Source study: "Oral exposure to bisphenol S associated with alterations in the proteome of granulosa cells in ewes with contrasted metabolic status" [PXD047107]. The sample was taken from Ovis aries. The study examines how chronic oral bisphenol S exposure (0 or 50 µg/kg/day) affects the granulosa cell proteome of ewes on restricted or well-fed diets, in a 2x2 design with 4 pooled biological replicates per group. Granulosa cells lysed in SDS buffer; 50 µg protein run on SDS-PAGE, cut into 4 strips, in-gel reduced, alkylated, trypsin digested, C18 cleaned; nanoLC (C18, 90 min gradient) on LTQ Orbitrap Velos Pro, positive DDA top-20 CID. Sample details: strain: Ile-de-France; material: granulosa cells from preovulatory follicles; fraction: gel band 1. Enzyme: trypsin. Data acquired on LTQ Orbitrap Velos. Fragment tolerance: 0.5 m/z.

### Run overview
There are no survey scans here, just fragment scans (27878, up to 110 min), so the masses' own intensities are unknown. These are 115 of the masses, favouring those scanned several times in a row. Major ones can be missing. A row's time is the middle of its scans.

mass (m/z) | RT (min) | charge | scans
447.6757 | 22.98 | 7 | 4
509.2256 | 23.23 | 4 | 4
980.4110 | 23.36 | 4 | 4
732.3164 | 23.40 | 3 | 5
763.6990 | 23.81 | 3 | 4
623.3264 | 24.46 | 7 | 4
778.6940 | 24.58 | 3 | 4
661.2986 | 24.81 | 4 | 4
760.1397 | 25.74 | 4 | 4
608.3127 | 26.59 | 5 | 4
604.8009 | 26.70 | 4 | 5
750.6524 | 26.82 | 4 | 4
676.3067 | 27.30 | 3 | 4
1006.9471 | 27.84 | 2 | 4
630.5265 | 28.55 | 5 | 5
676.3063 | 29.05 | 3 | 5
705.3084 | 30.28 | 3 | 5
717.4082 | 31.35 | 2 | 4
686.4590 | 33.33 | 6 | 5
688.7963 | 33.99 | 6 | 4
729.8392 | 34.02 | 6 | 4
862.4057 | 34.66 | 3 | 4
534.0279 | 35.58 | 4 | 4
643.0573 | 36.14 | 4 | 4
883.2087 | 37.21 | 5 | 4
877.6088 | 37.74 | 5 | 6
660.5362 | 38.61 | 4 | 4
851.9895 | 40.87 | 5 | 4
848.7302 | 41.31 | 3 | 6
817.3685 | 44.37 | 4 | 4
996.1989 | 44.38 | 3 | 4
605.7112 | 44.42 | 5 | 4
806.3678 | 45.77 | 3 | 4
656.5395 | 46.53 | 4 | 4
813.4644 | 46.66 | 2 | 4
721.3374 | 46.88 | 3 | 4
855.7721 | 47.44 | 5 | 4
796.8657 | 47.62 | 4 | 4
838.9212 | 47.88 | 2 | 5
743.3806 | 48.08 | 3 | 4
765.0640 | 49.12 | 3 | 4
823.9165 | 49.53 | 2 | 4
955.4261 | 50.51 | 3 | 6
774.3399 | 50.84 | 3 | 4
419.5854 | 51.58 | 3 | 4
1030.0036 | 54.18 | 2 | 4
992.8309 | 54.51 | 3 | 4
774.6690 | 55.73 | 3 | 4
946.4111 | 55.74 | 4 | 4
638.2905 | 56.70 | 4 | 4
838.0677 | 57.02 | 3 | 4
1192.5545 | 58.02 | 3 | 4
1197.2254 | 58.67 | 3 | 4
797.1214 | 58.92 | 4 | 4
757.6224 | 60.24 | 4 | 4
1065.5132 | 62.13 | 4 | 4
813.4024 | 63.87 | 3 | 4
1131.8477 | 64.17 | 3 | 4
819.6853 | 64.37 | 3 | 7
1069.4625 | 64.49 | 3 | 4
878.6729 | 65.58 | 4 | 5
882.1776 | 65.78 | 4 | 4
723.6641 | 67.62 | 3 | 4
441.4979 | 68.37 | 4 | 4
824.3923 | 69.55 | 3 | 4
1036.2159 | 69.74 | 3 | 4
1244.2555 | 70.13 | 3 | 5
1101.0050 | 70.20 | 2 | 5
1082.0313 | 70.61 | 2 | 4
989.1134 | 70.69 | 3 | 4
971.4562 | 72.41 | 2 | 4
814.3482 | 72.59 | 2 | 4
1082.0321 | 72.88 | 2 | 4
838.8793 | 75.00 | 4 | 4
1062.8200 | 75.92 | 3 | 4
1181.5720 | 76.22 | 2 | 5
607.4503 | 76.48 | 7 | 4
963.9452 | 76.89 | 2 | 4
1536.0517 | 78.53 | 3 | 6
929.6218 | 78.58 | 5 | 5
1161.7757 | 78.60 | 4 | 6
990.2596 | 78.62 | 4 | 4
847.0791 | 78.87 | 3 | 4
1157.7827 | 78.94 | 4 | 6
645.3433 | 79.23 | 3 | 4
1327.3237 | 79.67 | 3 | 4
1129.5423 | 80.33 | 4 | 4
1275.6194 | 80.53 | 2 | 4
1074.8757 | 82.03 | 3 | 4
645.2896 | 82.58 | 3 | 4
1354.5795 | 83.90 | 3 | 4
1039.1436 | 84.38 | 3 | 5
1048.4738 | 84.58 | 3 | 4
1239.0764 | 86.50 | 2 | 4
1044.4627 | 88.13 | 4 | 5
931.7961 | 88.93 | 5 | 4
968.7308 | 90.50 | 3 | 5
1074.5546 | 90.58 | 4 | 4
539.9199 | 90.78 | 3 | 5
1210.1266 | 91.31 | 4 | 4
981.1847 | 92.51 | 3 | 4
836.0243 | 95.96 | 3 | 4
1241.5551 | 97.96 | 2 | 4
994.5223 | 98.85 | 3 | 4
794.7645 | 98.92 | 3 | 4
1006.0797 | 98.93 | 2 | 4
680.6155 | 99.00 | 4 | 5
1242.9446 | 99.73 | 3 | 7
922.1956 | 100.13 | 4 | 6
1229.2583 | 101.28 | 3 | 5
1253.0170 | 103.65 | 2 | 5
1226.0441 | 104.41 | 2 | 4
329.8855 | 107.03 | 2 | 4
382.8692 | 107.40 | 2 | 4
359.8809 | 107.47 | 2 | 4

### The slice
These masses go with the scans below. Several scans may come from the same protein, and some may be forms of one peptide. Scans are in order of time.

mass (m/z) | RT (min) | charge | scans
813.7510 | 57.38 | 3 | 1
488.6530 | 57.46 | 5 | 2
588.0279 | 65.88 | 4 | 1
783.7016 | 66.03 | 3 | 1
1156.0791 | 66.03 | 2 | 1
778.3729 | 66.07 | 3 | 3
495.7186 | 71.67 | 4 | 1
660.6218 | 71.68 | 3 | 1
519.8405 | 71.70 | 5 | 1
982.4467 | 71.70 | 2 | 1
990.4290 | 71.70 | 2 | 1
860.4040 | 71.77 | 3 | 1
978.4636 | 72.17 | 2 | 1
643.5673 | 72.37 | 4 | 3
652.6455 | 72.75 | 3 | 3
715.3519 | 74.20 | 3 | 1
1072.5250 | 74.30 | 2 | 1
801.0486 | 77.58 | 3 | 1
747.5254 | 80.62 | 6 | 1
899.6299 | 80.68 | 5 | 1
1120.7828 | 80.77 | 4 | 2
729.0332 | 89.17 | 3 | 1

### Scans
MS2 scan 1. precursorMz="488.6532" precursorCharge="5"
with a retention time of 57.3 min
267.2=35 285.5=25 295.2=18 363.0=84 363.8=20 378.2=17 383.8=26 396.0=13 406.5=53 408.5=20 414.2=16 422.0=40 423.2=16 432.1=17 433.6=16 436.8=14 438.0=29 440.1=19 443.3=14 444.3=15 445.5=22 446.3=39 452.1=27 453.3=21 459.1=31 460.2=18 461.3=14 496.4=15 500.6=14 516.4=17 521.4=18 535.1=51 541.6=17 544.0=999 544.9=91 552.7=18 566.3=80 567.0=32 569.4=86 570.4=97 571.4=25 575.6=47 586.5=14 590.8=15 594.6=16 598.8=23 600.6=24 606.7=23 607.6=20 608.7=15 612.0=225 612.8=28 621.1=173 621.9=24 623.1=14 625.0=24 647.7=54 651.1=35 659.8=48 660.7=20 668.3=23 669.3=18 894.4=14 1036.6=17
Peaks accounted for:
y7++ 438.0
y9++ 544.0
y10++ 600.6
y11++ 651.1
b9++ 570.4
b10++ 621.1
b10-H2O++ 612.0
a2+ 267.2
Match: FFTFHADIC[Carbamidomethyl]TLPDTEKQIKK - strong, 90%

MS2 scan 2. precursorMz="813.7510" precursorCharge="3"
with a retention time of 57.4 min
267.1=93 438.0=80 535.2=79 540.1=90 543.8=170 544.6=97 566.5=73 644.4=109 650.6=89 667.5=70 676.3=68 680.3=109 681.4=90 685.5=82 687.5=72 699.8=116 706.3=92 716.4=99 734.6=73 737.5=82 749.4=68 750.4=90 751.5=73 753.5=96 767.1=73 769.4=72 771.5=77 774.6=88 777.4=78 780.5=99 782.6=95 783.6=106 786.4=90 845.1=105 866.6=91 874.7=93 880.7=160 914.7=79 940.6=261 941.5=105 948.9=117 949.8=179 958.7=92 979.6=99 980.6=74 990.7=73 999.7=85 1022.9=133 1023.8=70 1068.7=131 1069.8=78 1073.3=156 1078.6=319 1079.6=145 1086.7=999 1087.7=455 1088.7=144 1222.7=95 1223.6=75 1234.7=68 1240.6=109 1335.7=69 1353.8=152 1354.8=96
Peaks accounted for:
y5+ 644.4
y7+ 874.7
y7++ 438.0
y9+ 1086.7
y14++ 845.1
y15++ 880.7
y16++ 948.9
y17++ 1022.9
y18++ 1073.3
b5+ 680.3
b7+ 866.6
b8+ 979.6
b10+ 1240.6
b11+ 1353.8
b13++ 783.6
y9-H2O+ 1068.7
b10-H2O+ 1222.7
b11-H2O+ 1335.7
b13-H2O++ 774.6
a2+ 267.1
b8+ isotope 980.6
y9-H2O+ isotope 1069.8
y9+ isotope 1087.7
b10-H2O+ isotope 1223.6
b11+ isotope 1354.8
Match: FFTFHADIC[Carbamidomethyl]TLPDTEKQIKK - very strong, 99%

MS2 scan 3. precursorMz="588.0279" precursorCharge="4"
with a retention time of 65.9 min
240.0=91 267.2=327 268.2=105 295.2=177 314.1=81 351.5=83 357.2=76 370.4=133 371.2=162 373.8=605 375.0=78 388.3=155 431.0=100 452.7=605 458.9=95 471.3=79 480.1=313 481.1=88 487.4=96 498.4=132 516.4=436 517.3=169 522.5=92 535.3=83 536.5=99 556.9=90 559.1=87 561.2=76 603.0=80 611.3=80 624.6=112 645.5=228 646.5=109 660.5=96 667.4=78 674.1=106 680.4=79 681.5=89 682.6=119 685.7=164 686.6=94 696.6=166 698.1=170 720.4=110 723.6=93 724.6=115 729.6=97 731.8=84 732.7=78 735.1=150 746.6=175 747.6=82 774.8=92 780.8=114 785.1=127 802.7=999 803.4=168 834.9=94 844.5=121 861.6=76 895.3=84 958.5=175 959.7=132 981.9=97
Peaks accounted for:
y3+ 388.3
y4+ 516.4
y5+ 645.5
y6+ 746.6
y6++ 373.8
y7+ 861.6
y8+ 958.5
y8++ 480.1
y9++ 536.5
y12++ 723.6
b2+ 295.2
b5+ 680.4
b7++ 452.7
b11++ 696.6
b13++ 802.7
y3-NH3+ 371.2
a2+ 267.2
y4+ isotope 517.3
y5+ isotope 646.5
y6+ isotope 747.6
y8+ isotope 959.7
Match: FFTFHADIC[Carbamidomethyl]TLPDTEKQIK + a calcium ion in place of two protons (+37.947 Da) (site open) - strong, 90%

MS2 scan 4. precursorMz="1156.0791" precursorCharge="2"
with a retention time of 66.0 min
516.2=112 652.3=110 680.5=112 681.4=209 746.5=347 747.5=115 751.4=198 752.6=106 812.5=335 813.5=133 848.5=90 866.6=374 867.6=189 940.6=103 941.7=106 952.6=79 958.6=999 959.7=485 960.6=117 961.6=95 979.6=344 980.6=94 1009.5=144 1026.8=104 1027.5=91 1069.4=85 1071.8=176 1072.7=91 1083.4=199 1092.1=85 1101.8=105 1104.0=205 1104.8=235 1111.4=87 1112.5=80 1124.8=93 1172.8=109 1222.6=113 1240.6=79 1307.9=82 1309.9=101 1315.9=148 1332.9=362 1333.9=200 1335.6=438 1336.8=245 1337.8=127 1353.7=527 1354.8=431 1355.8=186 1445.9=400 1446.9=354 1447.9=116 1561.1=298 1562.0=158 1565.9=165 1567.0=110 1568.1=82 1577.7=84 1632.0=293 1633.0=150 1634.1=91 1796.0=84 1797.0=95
Compared with scan 3, this peptide measures about 37.94 Da lighter. Recurring here: that scan's b5+, y6+ and y8+.
Peaks accounted for:
y6+ 746.5
y8+ 958.6
y9+ 1071.8
y10+ 1172.8
y11+ 1332.9
y12+ 1445.9
y14+ 1632.0
b5+ 680.5
b6+ 751.4
b7+ 866.6
b8+ 979.6
b10+ 1240.6
b11+ 1353.7
b13+ 1565.9
b15+ 1796.0
b17++ 1026.8
y8-H2O+ 940.6
y8-NH3+ 941.7
b7-H2O+ 848.5
b10-H2O+ 1222.6
y6+ isotope 747.5
b6+ isotope 752.6
b7+ isotope 867.6
y8+ isotope 959.7
b8+ isotope 980.6
y9+ isotope 1072.7
y11+ isotope 1333.9
b11+ isotope 1354.8
y12+ isotope 1446.9
b13+ isotope 1567.0
y14+ isotope 1633.0
b15+ isotope 1797.0
Match: FFTFHADIC[Carbamidomethyl]TLPDTEKQIK - very strong, 99%

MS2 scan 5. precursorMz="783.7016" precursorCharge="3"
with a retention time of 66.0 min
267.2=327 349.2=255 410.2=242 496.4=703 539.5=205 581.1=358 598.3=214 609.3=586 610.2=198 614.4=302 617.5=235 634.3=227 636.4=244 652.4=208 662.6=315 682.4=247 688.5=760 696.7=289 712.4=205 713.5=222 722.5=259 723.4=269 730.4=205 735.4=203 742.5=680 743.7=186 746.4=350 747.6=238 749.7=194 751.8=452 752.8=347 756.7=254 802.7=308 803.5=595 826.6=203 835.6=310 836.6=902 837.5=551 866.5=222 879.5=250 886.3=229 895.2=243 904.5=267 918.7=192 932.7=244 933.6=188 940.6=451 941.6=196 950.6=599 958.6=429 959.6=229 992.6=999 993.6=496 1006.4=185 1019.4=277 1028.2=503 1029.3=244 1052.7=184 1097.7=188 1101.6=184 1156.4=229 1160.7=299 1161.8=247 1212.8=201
Peaks accounted for:
y6+ 746.4
y8+ 958.6
y14++ 835.6
y17++ 1028.2
y18++ 1101.6
b11++ 696.7
b13++ 802.7
b7-H2O+ 886.3
a2+ 267.2
a5+ or y16+++ 652.4
y12++ or a6+ 723.4
y8+ isotope 959.6
Match: FFTFHADIC[Carbamidomethyl]TLPDTEKQIK plus a calcium ion in place of two protons (+37.947 Da), site not determined - weak, 40%

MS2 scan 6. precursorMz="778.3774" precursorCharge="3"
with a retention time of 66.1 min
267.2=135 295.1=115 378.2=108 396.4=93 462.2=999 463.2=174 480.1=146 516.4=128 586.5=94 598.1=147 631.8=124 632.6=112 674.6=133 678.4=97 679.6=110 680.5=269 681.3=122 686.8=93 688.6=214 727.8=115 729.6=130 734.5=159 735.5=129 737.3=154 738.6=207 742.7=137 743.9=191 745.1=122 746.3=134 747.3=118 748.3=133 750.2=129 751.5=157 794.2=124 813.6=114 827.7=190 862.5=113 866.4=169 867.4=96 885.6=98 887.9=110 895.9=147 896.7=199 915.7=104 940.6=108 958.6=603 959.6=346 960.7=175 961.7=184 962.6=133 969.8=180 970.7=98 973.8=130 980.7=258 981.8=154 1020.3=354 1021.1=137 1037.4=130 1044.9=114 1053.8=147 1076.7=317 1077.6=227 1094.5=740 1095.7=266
Peaks accounted for: none
Match: not identified

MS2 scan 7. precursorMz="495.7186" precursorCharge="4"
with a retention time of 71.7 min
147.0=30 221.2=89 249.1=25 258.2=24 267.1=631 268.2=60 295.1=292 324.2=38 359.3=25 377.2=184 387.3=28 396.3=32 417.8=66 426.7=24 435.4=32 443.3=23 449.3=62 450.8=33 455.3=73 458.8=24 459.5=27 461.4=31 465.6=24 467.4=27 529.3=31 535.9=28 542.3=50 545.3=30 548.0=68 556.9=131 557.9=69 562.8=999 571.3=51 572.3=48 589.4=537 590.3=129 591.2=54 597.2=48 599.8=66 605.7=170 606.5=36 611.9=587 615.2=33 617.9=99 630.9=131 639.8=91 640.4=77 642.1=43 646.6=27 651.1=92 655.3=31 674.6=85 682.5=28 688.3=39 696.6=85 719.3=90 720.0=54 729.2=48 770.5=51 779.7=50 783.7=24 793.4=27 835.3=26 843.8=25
Compared with scan 3, the neutral mass is about 369.24 Da lighter. The peaks in common include that scan's b2+ and b11++. Shifted by that mass: scan 3's y4+ to 147.0 (y1+ here), y6+ to 377.2 (y3+ here).
Peaks accounted for:
y1+ 147.0
y3+ 377.2
y11++ 651.1
y12++ 719.3
y14+++ 562.8
y15+++ 611.9
b2+ 295.1
b3+ 396.3
b10++ 639.8
b11++ 696.6
y2-H2O+ 258.2
y5-H2O+ 571.3
b10-H2O++ 630.9
a2+ 267.1
y5+ or b9++ 589.4
Match: FFTFHADIC[Carbamidomethyl]TLPDTEK, carrying a calcium ion in place of two protons (+37.947 Da) at an undetermined site - strong, 90%

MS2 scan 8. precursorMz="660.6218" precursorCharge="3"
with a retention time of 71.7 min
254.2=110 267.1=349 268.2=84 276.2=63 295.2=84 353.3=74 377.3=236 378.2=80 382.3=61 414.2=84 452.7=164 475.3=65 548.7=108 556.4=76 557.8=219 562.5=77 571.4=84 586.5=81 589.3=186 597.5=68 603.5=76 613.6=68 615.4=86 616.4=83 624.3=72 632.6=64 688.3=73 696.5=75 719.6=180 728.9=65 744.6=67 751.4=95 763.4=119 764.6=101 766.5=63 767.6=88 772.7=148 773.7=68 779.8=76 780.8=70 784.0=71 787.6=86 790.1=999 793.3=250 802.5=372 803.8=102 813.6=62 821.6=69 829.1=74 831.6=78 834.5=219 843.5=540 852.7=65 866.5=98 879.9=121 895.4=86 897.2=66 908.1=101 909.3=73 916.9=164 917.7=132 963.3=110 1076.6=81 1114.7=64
The same neutral mass as scan 7, in a different charge state and at about the same time. The peaks in common include that scan's b2+, b11++, y3+ and y12++.
Peaks accounted for:
y2+ 276.2
y3+ 377.3
y5+ 589.3
y8+ 963.3
y9+ 1076.6
y10++ 615.4
y12++ 719.6
y14++ 843.5
y15++ 916.9
b2+ 295.2
b6+ 751.4
b7++ 452.7
b11++ 696.5
b13++ 802.5
y14-H2O++ 834.5
a2+ 267.1
y13++ or b13-H2O++ 793.3
Match: FFTFHADIC[Carbamidomethyl]TLPDTEK with a calcium ion in place of two protons (+37.947 Da); the site is not settled - strong, 90%

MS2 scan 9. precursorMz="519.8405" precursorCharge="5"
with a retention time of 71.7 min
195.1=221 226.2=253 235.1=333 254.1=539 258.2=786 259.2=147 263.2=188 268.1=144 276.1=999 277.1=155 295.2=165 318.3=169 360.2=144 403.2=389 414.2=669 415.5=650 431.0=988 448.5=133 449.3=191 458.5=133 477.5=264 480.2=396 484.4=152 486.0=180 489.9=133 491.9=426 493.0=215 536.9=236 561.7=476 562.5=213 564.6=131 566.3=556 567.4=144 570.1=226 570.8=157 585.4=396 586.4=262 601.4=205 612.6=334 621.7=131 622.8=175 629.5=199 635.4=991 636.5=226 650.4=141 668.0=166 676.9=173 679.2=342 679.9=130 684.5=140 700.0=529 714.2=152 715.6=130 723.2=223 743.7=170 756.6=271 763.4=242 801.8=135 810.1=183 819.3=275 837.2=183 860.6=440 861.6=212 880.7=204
Peaks accounted for: none
Match: none found

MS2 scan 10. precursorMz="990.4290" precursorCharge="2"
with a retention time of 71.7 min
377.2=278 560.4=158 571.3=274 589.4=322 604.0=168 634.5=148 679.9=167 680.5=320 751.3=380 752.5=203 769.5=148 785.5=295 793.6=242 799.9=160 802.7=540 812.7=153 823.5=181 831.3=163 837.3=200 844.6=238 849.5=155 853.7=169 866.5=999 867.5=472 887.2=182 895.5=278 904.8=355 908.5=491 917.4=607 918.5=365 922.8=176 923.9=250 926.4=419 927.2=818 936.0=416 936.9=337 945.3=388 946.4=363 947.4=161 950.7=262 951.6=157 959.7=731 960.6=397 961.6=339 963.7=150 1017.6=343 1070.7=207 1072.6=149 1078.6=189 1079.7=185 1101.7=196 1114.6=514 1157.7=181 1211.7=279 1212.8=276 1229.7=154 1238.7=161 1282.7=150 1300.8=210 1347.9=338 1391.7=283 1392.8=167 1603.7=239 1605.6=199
Peaks accounted for:
y3+ 377.2
y5+ 589.4
y8+ 963.7
y10+ 1229.7
y11+ 1300.8
b5+ 680.5
b8+ 1017.6
b11+ 1391.7
b13+ 1603.7
b13++ 802.7
y5-H2O+ 571.3
y7-H2O+ 785.5
y11-H2O+ 1282.7
y15++ or b15++ 917.4
b11+ isotope 1392.8
Match: FFTFHADIC[Carbamidomethyl]TLPDTEK, carrying a calcium ion in place of two protons (+37.947 Da) at an undetermined site - weak, 40%

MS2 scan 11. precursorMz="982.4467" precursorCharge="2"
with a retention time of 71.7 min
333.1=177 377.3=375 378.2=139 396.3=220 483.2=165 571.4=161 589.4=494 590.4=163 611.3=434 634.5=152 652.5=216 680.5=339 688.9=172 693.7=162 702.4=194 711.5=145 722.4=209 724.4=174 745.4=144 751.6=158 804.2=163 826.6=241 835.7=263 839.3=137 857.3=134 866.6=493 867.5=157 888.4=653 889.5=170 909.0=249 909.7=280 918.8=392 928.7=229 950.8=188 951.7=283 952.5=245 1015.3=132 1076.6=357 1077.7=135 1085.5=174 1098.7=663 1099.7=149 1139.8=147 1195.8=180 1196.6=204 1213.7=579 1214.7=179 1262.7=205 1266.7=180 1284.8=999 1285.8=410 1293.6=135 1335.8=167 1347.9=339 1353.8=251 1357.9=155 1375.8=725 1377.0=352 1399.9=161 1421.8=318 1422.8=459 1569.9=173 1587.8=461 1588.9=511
Relative to scan 8, this peptide measures about 15.96 Da lighter. Shared peaks include that scan's b6+, y3+, y5+ and y9+. Moved by the same mass, divided by the ion's charge: that scan's y12++ to 711.5, y14++ to 835.7, y15++ to 909.0.
Peaks accounted for:
y3+ 377.3
y5+ 589.4
y9+ 1076.6
y10+ 1213.7
y11+ 1284.8
y12+ 1421.8
y12++ 711.5
y14++ 835.7
y15++ 909.0
b3+ 396.3
b5+ 680.5
b6+ 751.6
b7+ 888.4
b10+ 1262.7
b11+ 1375.8
b13+ 1587.8
y5-H2O+ 571.4
y10-NH3+ 1196.6
y11-H2O+ 1266.7
a5+ 652.5
y5+ isotope 590.4
b7+ isotope 889.5
y9+ isotope 1077.7
y10+ isotope 1214.7
y11+ isotope 1285.8
b11+ isotope 1377.0
b13+ isotope 1588.9
Match: FFTFHADIC[Carbamidomethyl]TLPDTEK, carrying a sodium ion in place of a proton (+21.982 Da) at an undetermined site - strong, 90%

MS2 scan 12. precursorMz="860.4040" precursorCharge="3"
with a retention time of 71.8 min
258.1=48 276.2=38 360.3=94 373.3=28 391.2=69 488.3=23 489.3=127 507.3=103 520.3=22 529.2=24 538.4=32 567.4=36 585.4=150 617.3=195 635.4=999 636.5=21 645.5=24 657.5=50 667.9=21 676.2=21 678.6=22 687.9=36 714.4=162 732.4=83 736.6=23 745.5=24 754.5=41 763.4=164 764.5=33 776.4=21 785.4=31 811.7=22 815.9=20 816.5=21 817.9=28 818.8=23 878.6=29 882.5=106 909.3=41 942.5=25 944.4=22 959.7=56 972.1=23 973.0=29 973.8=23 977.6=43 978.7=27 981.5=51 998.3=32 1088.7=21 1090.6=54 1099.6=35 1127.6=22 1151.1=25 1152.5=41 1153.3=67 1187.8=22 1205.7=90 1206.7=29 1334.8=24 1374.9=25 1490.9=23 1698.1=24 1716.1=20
Peaks accounted for: none
Match: unidentified

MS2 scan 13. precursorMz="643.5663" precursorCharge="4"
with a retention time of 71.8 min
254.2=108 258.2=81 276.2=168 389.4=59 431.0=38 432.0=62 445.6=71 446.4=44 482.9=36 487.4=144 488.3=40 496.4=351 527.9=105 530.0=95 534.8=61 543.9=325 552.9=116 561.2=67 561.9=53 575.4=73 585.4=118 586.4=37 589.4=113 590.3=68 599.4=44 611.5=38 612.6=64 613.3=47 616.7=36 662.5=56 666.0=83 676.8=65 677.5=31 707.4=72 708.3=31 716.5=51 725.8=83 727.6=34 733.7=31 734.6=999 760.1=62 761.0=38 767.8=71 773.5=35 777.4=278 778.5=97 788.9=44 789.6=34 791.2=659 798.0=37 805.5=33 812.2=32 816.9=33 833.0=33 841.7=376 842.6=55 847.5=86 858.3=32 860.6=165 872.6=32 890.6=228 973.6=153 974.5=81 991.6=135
Peaks accounted for:
y2+ 276.2
y7+ 860.6
y10++ 612.6
y12++ 734.6
y13++ 791.2
y13+++ 527.9
y14++ 841.7
b2+ 254.2
b4+ 575.4
b5+ 662.5
b6+ 777.4
b7+ 890.6
b8+ 991.6
b8++ 496.4
b9++ 552.9
y2-H2O+ 258.2
b7-H2O+ 872.6
b8-H2O+ 973.6
b11-H2O++ 666.0
b14-H2O++ 847.5
b6+ isotope 778.5
Match: RPC[Propionamide]FSDLTLDETYVPKPFDEK - moderate, 70%

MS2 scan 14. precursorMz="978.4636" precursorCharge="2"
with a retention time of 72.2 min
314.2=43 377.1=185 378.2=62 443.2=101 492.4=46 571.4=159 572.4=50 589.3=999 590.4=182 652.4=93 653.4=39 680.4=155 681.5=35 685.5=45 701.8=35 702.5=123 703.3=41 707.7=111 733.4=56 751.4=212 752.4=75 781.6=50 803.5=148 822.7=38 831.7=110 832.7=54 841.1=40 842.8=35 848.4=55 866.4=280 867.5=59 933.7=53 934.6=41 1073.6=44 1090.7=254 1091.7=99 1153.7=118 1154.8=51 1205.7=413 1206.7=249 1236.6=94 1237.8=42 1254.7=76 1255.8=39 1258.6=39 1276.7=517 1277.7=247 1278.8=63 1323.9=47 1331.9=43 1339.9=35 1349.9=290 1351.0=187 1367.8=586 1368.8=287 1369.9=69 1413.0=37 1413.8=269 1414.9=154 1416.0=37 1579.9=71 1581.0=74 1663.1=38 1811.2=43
Against scan 11, the neutral mass is about 7.97 Da lighter. Recurring here: that scan's b5+, b6+, y3+ and y5+. Shifted by that mass: scan 11's b10+ to 1254.7, b11+ to 1367.8, b13+ to 1579.9, y10+ to 1205.7, y11+ to 1276.7.
Peaks accounted for:
y3+ 377.1
y4+ 492.4
y5+ 589.3
y6+ 702.5
y7+ 803.5
y9+ 1090.7
y10+ 1205.7
y11+ 1276.7
y12+ 1413.8
y12++ 707.7
y14++ 831.7
b5+ 680.4
b6+ 751.4
b7+ 866.4
b9+ 1153.7
b10+ 1254.7
b11+ 1367.8
b13+ 1579.9
b14++ 841.1
y5-H2O+ 571.4
y6-NH3+ 685.5
y9-NH3+ 1073.6
y11-H2O+ 1258.6
b6-H2O+ 733.4
b7-H2O+ 848.4
b10-H2O+ 1236.6
b11-H2O+ 1349.9
a5+ 652.4
y5+ isotope 590.4
b5+ isotope 681.5
y6+ isotope 703.3
b6+ isotope 752.4
b7+ isotope 867.5
y9+ isotope 1091.7
b9+ isotope 1154.8
y10+ isotope 1206.7
b10-H2O+ isotope 1237.8
b10+ isotope 1255.8
y11+ isotope 1277.7
b11-H2O+ isotope 1351.0
b11+ isotope 1368.8
y12+ isotope 1414.9
b13+ isotope 1581.0
Match: FFTFHADIC[Propionamide]TLPDTEK - moderate, 75%

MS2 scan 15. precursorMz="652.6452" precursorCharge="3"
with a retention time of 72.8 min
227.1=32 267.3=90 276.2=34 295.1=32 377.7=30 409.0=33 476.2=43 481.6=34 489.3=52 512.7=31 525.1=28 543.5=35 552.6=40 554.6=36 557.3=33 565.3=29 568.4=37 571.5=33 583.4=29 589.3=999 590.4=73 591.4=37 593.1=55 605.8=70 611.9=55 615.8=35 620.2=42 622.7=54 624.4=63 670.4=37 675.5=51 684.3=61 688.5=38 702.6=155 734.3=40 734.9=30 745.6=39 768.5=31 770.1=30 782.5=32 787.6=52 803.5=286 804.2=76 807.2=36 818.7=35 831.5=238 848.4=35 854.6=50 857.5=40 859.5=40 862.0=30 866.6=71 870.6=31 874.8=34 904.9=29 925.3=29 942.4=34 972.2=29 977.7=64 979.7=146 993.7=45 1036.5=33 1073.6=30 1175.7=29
Against scan 8, this peptide measures about 23.93 Da lighter. Shared peaks include that scan's y2+ and y5+. Shifted by that mass, divided by the ion's charge: scan 8's y14++ to 831.5.
Peaks accounted for:
y2+ 276.2
y5+ 589.3
y6+ 702.6
y7+ 803.5
y8+ 977.7
y14++ 831.5
b4+ 543.5
b7+ 866.6
b8+ 979.7
a2+ 267.3
y5+ isotope 590.4
Match: FFTFHADIC[Propionamide]TLPDTEK - moderate, 75%

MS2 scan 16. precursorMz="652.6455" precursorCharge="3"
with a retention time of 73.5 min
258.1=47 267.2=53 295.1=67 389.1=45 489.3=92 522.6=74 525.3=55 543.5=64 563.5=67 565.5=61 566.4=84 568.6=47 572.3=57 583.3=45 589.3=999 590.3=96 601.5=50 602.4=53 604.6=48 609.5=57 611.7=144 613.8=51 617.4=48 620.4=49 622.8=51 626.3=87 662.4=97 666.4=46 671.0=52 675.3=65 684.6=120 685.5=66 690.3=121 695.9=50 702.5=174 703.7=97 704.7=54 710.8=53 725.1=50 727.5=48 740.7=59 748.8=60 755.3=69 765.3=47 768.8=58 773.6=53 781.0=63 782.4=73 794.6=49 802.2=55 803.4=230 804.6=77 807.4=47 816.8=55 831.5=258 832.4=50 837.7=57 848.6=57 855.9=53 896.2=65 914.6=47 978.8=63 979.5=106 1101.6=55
Peaks accounted for:
y5+ 589.3
y6+ 702.5
y7+ 803.4
y8++ 489.3
y13++ 781.0
y14++ 831.5
b8+ 979.5
b11++ 684.6
b4-H2O+ 525.3
b5-H2O+ 662.4
a2+ 267.2
y5+ isotope 590.3
y7+ isotope 804.6
Match: FFTFHADIC[Propionamide]TLPDTEK - weak, 40%

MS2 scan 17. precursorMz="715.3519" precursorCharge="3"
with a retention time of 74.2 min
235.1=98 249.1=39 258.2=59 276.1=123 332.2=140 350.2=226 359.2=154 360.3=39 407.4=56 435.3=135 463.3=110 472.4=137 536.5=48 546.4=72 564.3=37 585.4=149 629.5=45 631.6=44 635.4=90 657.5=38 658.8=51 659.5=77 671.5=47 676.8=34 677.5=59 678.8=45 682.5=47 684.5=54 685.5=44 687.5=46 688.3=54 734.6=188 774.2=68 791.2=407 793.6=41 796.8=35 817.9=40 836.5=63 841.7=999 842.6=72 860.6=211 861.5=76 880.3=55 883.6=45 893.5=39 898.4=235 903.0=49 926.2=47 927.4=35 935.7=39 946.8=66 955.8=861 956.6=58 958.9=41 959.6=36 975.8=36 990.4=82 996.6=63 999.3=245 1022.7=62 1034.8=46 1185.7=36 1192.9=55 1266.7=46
Peaks accounted for:
y2+ 276.1
y5+ 635.4
y7+ 860.6
y8+ 959.6
y11++ 676.8
y12++ 734.6
y13++ 791.2
y14++ 841.7
y15++ 898.4
y16++ 955.8
b2+ 235.1
b3+ 350.2
b4+ 463.3
b5+ 564.3
b9+ 1022.7
b10+ 1185.7
y2-H2O+ 258.2
b3-H2O+ 332.2
b11-H2O+ 1266.7
a4+ 435.3
y17++ or b17++ 999.3
y7+ isotope 861.5
Match: FSDLTLDETYVPKPFDEK - very strong, 99%

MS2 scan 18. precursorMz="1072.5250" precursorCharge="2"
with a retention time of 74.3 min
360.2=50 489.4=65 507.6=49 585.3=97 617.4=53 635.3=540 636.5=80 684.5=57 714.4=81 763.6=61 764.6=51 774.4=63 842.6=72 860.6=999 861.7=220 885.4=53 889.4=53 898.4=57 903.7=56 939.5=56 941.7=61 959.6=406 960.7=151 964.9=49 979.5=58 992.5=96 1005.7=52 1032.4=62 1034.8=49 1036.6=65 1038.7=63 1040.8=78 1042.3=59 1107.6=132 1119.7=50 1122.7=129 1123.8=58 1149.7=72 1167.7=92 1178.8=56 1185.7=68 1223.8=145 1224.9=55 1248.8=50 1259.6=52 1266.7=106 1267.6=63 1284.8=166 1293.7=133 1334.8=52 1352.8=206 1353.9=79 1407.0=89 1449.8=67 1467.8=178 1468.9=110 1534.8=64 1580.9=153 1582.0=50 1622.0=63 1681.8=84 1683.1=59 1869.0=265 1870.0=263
Same neutral mass as scan 17, in a different charge state and at about the same time. Shared peaks include that scan's b10+, y5+, y7+ and y8+.
Peaks accounted for:
y5+ 635.3
y6+ 763.6
y7+ 860.6
y8+ 959.6
y9+ 1122.7
y10+ 1223.8
y11+ 1352.8
y12+ 1467.8
y13+ 1580.9
y14+ 1681.8
b10+ 1185.7
b11+ 1284.8
b16+ 1869.0
y5-H2O+ 617.4
y7-H2O+ 842.6
y8-H2O+ 941.7
y11-H2O+ 1334.8
y12-H2O+ 1449.8
b7-H2O+ 774.4
b10-H2O+ 1167.7
b11-H2O+ 1266.7
y5+ isotope 636.5
y7+ isotope 861.7
y8+ isotope 960.7
y9+ isotope 1123.8
y10+ isotope 1224.9
b11-H2O+ isotope 1267.6
y11+ isotope 1353.9
y12+ isotope 1468.9
y13+ isotope 1582.0
b16+ isotope 1870.0
Match: FSDLTLDETYVPKPFDEK - very strong, 99%

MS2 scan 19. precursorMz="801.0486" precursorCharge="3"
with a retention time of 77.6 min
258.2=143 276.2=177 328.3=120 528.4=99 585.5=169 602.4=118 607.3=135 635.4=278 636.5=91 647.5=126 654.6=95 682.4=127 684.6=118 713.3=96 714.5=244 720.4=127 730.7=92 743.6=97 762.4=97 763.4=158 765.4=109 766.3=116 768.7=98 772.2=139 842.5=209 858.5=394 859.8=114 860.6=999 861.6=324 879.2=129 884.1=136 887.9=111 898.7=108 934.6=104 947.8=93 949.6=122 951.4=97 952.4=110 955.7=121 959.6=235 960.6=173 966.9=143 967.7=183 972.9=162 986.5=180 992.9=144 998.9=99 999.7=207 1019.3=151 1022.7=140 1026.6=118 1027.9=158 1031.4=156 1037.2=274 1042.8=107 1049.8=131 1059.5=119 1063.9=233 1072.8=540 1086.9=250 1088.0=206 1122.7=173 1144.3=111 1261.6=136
Against scan 18, this peptide measures about 257.09 Da heavier. Recurring here: that scan's y5+, y6+, y7+, y8+ and y9+.
Peaks accounted for:
y2+ 276.2
y5+ 635.4
y6+ 763.4
y7+ 860.6
y8+ 959.6
y9+ 1122.7
y16++ 955.7
y18++ 1072.8
b2+ 258.2
b5+ 607.3
b6+ 720.4
b8+ 934.6
b15++ 884.1
b11-H2O+ 1261.6
y5+ isotope 636.5
y7+ isotope 861.6
y8+ isotope 960.6
Match: PC[Carbamidomethyl]FSDLTLDETYVPKPFDEK - very strong, 99%

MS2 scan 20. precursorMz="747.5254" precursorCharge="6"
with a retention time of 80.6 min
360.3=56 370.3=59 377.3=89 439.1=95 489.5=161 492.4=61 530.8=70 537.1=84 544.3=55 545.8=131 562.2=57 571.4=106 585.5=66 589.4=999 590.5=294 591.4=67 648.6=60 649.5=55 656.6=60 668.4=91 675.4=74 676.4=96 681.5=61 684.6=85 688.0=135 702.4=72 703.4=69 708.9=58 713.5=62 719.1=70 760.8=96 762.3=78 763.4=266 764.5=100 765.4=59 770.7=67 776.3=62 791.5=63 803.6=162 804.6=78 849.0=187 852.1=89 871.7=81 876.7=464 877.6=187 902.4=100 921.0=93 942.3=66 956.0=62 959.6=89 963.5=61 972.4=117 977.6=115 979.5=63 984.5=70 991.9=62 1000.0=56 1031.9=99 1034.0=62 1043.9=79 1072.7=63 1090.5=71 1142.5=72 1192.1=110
Compared with scan 8, the neutral mass is about 2500.27 Da heavier. Shared peaks include scan 8's y3+, y5+ and y8+.
Peaks accounted for:
y3+ 377.3
y4+ 492.4
y5+ 589.4
y6+ 702.4
y7+ 803.6
y8+ 963.5
b6+ 763.4
b7+ 876.7
b7++ 439.1
b8+ 977.6
b8++ 489.5
b9++ 545.8
y3-NH3+ 360.3
y5-H2O+ 571.4
b4-NH3+ 544.3
b8-H2O+ 959.6
y5+ isotope 590.5
b6+ isotope 764.5
y7+ isotope 804.6
b7+ isotope 877.6
Match: RPC[Carbamidomethyl]FSDLTLDETYVPKPFDEKFFTFHADIC[Carbamidomethyl]TLPDTEK - strong, 90%

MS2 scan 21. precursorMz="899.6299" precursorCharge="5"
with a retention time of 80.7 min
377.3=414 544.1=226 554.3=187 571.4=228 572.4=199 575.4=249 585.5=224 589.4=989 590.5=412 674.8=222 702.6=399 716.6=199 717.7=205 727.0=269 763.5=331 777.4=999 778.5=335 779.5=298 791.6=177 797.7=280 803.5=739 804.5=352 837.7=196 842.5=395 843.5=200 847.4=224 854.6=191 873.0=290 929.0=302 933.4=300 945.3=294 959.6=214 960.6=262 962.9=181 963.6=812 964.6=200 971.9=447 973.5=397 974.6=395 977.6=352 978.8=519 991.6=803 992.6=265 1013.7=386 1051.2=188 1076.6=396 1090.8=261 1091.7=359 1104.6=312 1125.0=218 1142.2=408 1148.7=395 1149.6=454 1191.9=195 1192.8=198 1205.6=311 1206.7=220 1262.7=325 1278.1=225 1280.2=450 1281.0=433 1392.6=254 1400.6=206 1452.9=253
Peaks accounted for:
y3+ 377.3
y5+ 589.4
y6+ 702.6
y7+ 803.5
y8+ 963.6
y9+ 1076.6
y11+ 1262.7
y23++ 1392.6
b4+ 575.4
b6+ 777.4
b8+ 991.6
b9+ 1104.6
b11++ 674.8
b19++ 1148.7
y5-H2O+ 571.4
b8-H2O+ 973.5
y5+ isotope 590.5
b6+ isotope 778.5
y7+ isotope 804.5
y8+ isotope 964.6
b8+ isotope 992.6
Match: R[Methyl]PC[Carbamidomethyl]FSDLTLDETYVPKPFDEKFFTFHADIC[Carbamidomethyl]TLPDTEK - weak, 45% or RPC[Carbamidomethyl]FSD[Methyl]LTLDETYVPKPFDEKFFTFHADIC[Carbamidomethyl]TLPDTEK - very weak, 25% or RPC[Carbamidomethyl]FSDLTLDE[Methyl]TYVPKPFDEKFFTFHADIC[Carbamidomethyl]TLPDTEK - very weak, 5%
Localization is not certain.

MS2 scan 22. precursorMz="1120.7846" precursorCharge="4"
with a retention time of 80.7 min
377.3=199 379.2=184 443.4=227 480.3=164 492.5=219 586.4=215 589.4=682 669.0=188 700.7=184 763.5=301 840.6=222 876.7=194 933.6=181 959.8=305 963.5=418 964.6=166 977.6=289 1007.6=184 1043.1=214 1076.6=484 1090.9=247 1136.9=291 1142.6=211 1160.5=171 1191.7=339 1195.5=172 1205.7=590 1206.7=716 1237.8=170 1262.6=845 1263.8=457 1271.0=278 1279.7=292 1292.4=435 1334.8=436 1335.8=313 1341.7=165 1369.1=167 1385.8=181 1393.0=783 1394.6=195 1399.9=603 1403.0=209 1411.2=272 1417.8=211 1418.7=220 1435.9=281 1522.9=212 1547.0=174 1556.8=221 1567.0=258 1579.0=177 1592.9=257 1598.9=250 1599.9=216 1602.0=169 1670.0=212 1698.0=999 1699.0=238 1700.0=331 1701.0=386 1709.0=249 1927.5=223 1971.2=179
Same neutral mass as scan 20, in a different charge state and at about the same time. Shared peaks include scan 20's b6+, b7+, b8+, y3+, y4+, y5+ and y8+.
Peaks accounted for:
y3+ 377.3
y4+ 492.5
y5+ 589.4
y8+ 963.5
y9+ 1076.6
y10+ 1191.7
y11+ 1262.6
y12+ 1399.9
y12++ 700.7
y13+ 1547.0
y21++ 1279.7
b6+ 763.5
b7+ 876.7
b8+ 977.6
b10+ 1205.7
b11+ 1334.8
b12+ 1435.9
b13+ 1598.9
b14+ 1698.0
b34+++ 1369.1
b12-NH3+ 1418.7
y8+ isotope 964.6
b11+ isotope 1335.8
b13+ isotope 1599.9
b14+ isotope 1699.0
Match: RPC[Carbamidomethyl]FSDLTLDETYVPKPFDEKFFTFHADIC[Carbamidomethyl]TLPDTEK - very strong, 99%

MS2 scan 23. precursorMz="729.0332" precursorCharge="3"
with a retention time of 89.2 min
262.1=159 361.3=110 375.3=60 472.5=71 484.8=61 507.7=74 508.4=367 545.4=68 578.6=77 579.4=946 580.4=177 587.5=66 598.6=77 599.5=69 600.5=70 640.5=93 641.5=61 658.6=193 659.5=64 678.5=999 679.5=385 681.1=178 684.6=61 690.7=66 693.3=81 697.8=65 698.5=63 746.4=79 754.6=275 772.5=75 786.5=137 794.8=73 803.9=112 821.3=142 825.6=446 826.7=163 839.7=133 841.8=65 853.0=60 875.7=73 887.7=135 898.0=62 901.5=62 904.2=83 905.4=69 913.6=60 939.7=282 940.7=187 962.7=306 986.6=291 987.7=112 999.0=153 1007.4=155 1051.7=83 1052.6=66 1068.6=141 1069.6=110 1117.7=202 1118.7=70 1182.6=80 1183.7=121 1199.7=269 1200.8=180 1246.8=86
Peaks accounted for:
y2+ 262.1
y3+ 361.3
y4+ 508.4
y5+ 579.4
y6+ 678.5
y7+ 825.6
y8+ 939.7
y9+ 1068.6
y10+ 1199.7
y10++ 600.5
y14++ 821.3
y17++ 1007.4
b5+ 545.4
b6+ 658.6
b7+ 786.5
b8+ 887.7
b9+ 986.6
b10+ 1117.7
b11+ 1246.8
b12++ 681.1
b13++ 754.6
b14++ 803.9
b15++ 839.7
b17++ 962.7
y10-NH3+ 1182.6
b6-H2O+ 640.5
b16-H2O++ 904.2
y5+ isotope 580.4
b6+ isotope 659.5
y6+ isotope 679.5
y7+ isotope 826.7
y8+ isotope 940.7
b9+ isotope 987.7
y9+ isotope 1069.6
b10+ isotope 1118.7
y10+ isotope 1200.8
Match: ATDEQLKTVMENFVAFVDK - very strong, 99%

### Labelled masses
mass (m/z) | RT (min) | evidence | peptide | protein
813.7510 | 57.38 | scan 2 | FFTFHADIC[Carbamidomethyl]TLPDTEKQIKK | ALB
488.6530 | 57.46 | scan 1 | FFTFHADIC[Carbamidomethyl]TLPDTEKQIKK | ALB
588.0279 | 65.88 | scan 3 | FFTFHADIC[Carbamidomethyl]TLPDTEKQIK and a calcium ion in place of two protons (+37.947 Da), position not fixed by the fragments | ALB
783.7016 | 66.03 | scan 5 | FFTFHADIC[Carbamidomethyl]TLPDTEKQIK and a calcium ion in place of two protons (+37.947 Da), position not fixed by the fragments (only a guess) | ALB, if the peptide is right
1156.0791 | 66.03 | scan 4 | FFTFHADIC[Carbamidomethyl]TLPDTEKQIK | ALB
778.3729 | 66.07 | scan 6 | unassigned | -
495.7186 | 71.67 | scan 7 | FFTFHADIC[Carbamidomethyl]TLPDTEK plus a calcium ion in place of two protons (+37.947 Da), site not determined | ALB
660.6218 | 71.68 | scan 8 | FFTFHADIC[Carbamidomethyl]TLPDTEK with a calcium ion in place of two protons (+37.947 Da) (unlocalised) | ALB
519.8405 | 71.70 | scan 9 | unassigned | -
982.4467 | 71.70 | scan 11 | FFTFHADIC[Carbamidomethyl]TLPDTEK with a sodium ion in place of a proton (+21.982 Da); the site is not settled | ALB
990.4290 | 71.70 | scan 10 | FFTFHADIC[Carbamidomethyl]TLPDTEK and a calcium ion in place of two protons (+37.947 Da), position not fixed by the fragments (only a guess) | ALB, if the peptide is right
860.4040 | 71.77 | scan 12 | unassigned | -
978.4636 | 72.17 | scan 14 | FFTFHADIC[Propionamide]TLPDTEK (uncertain) | ALB, if the peptide is right
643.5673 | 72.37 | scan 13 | RPC[Propionamide]FSDLTLDETYVPKPFDEK (uncertain) | ALB, if the peptide is right
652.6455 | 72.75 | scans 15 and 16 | FFTFHADIC[Propionamide]TLPDTEK (uncertain) | ALB, if the peptide is right
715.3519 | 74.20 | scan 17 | FSDLTLDETYVPKPFDEK | ALB
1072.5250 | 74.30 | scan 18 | FSDLTLDETYVPKPFDEK | ALB
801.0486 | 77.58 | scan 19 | PC[Carbamidomethyl]FSDLTLDETYVPKPFDEK | ALB
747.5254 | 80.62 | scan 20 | RPC[Carbamidomethyl]FSDLTLDETYVPKPFDEKFFTFHADIC[Carbamidomethyl]TLPDTEK | ALB
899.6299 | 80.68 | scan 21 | R[Methyl]PC[Carbamidomethyl]FSDLTLDETYVPKPFDEKFFTFHADIC[Carbamidomethyl]TLPDTEK (only a guess) | ALB, if the peptide is right
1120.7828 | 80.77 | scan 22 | RPC[Carbamidomethyl]FSDLTLDETYVPKPFDEKFFTFHADIC[Carbamidomethyl]TLPDTEK | ALB
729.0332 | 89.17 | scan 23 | ATDEQLKTVMENFVAFVDK | ALB

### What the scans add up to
- Scans 1, 2, 3, 4, 7, 8, 11, 17, 18, 19, 20, 22 and 23: 7 peptides of Albumin (ALB, P14639). These scans cover residues 508-548 and 562-580 of its 607 residues. Scans 5, 10, 13, 14, 15, 16 and 21 may belong here too.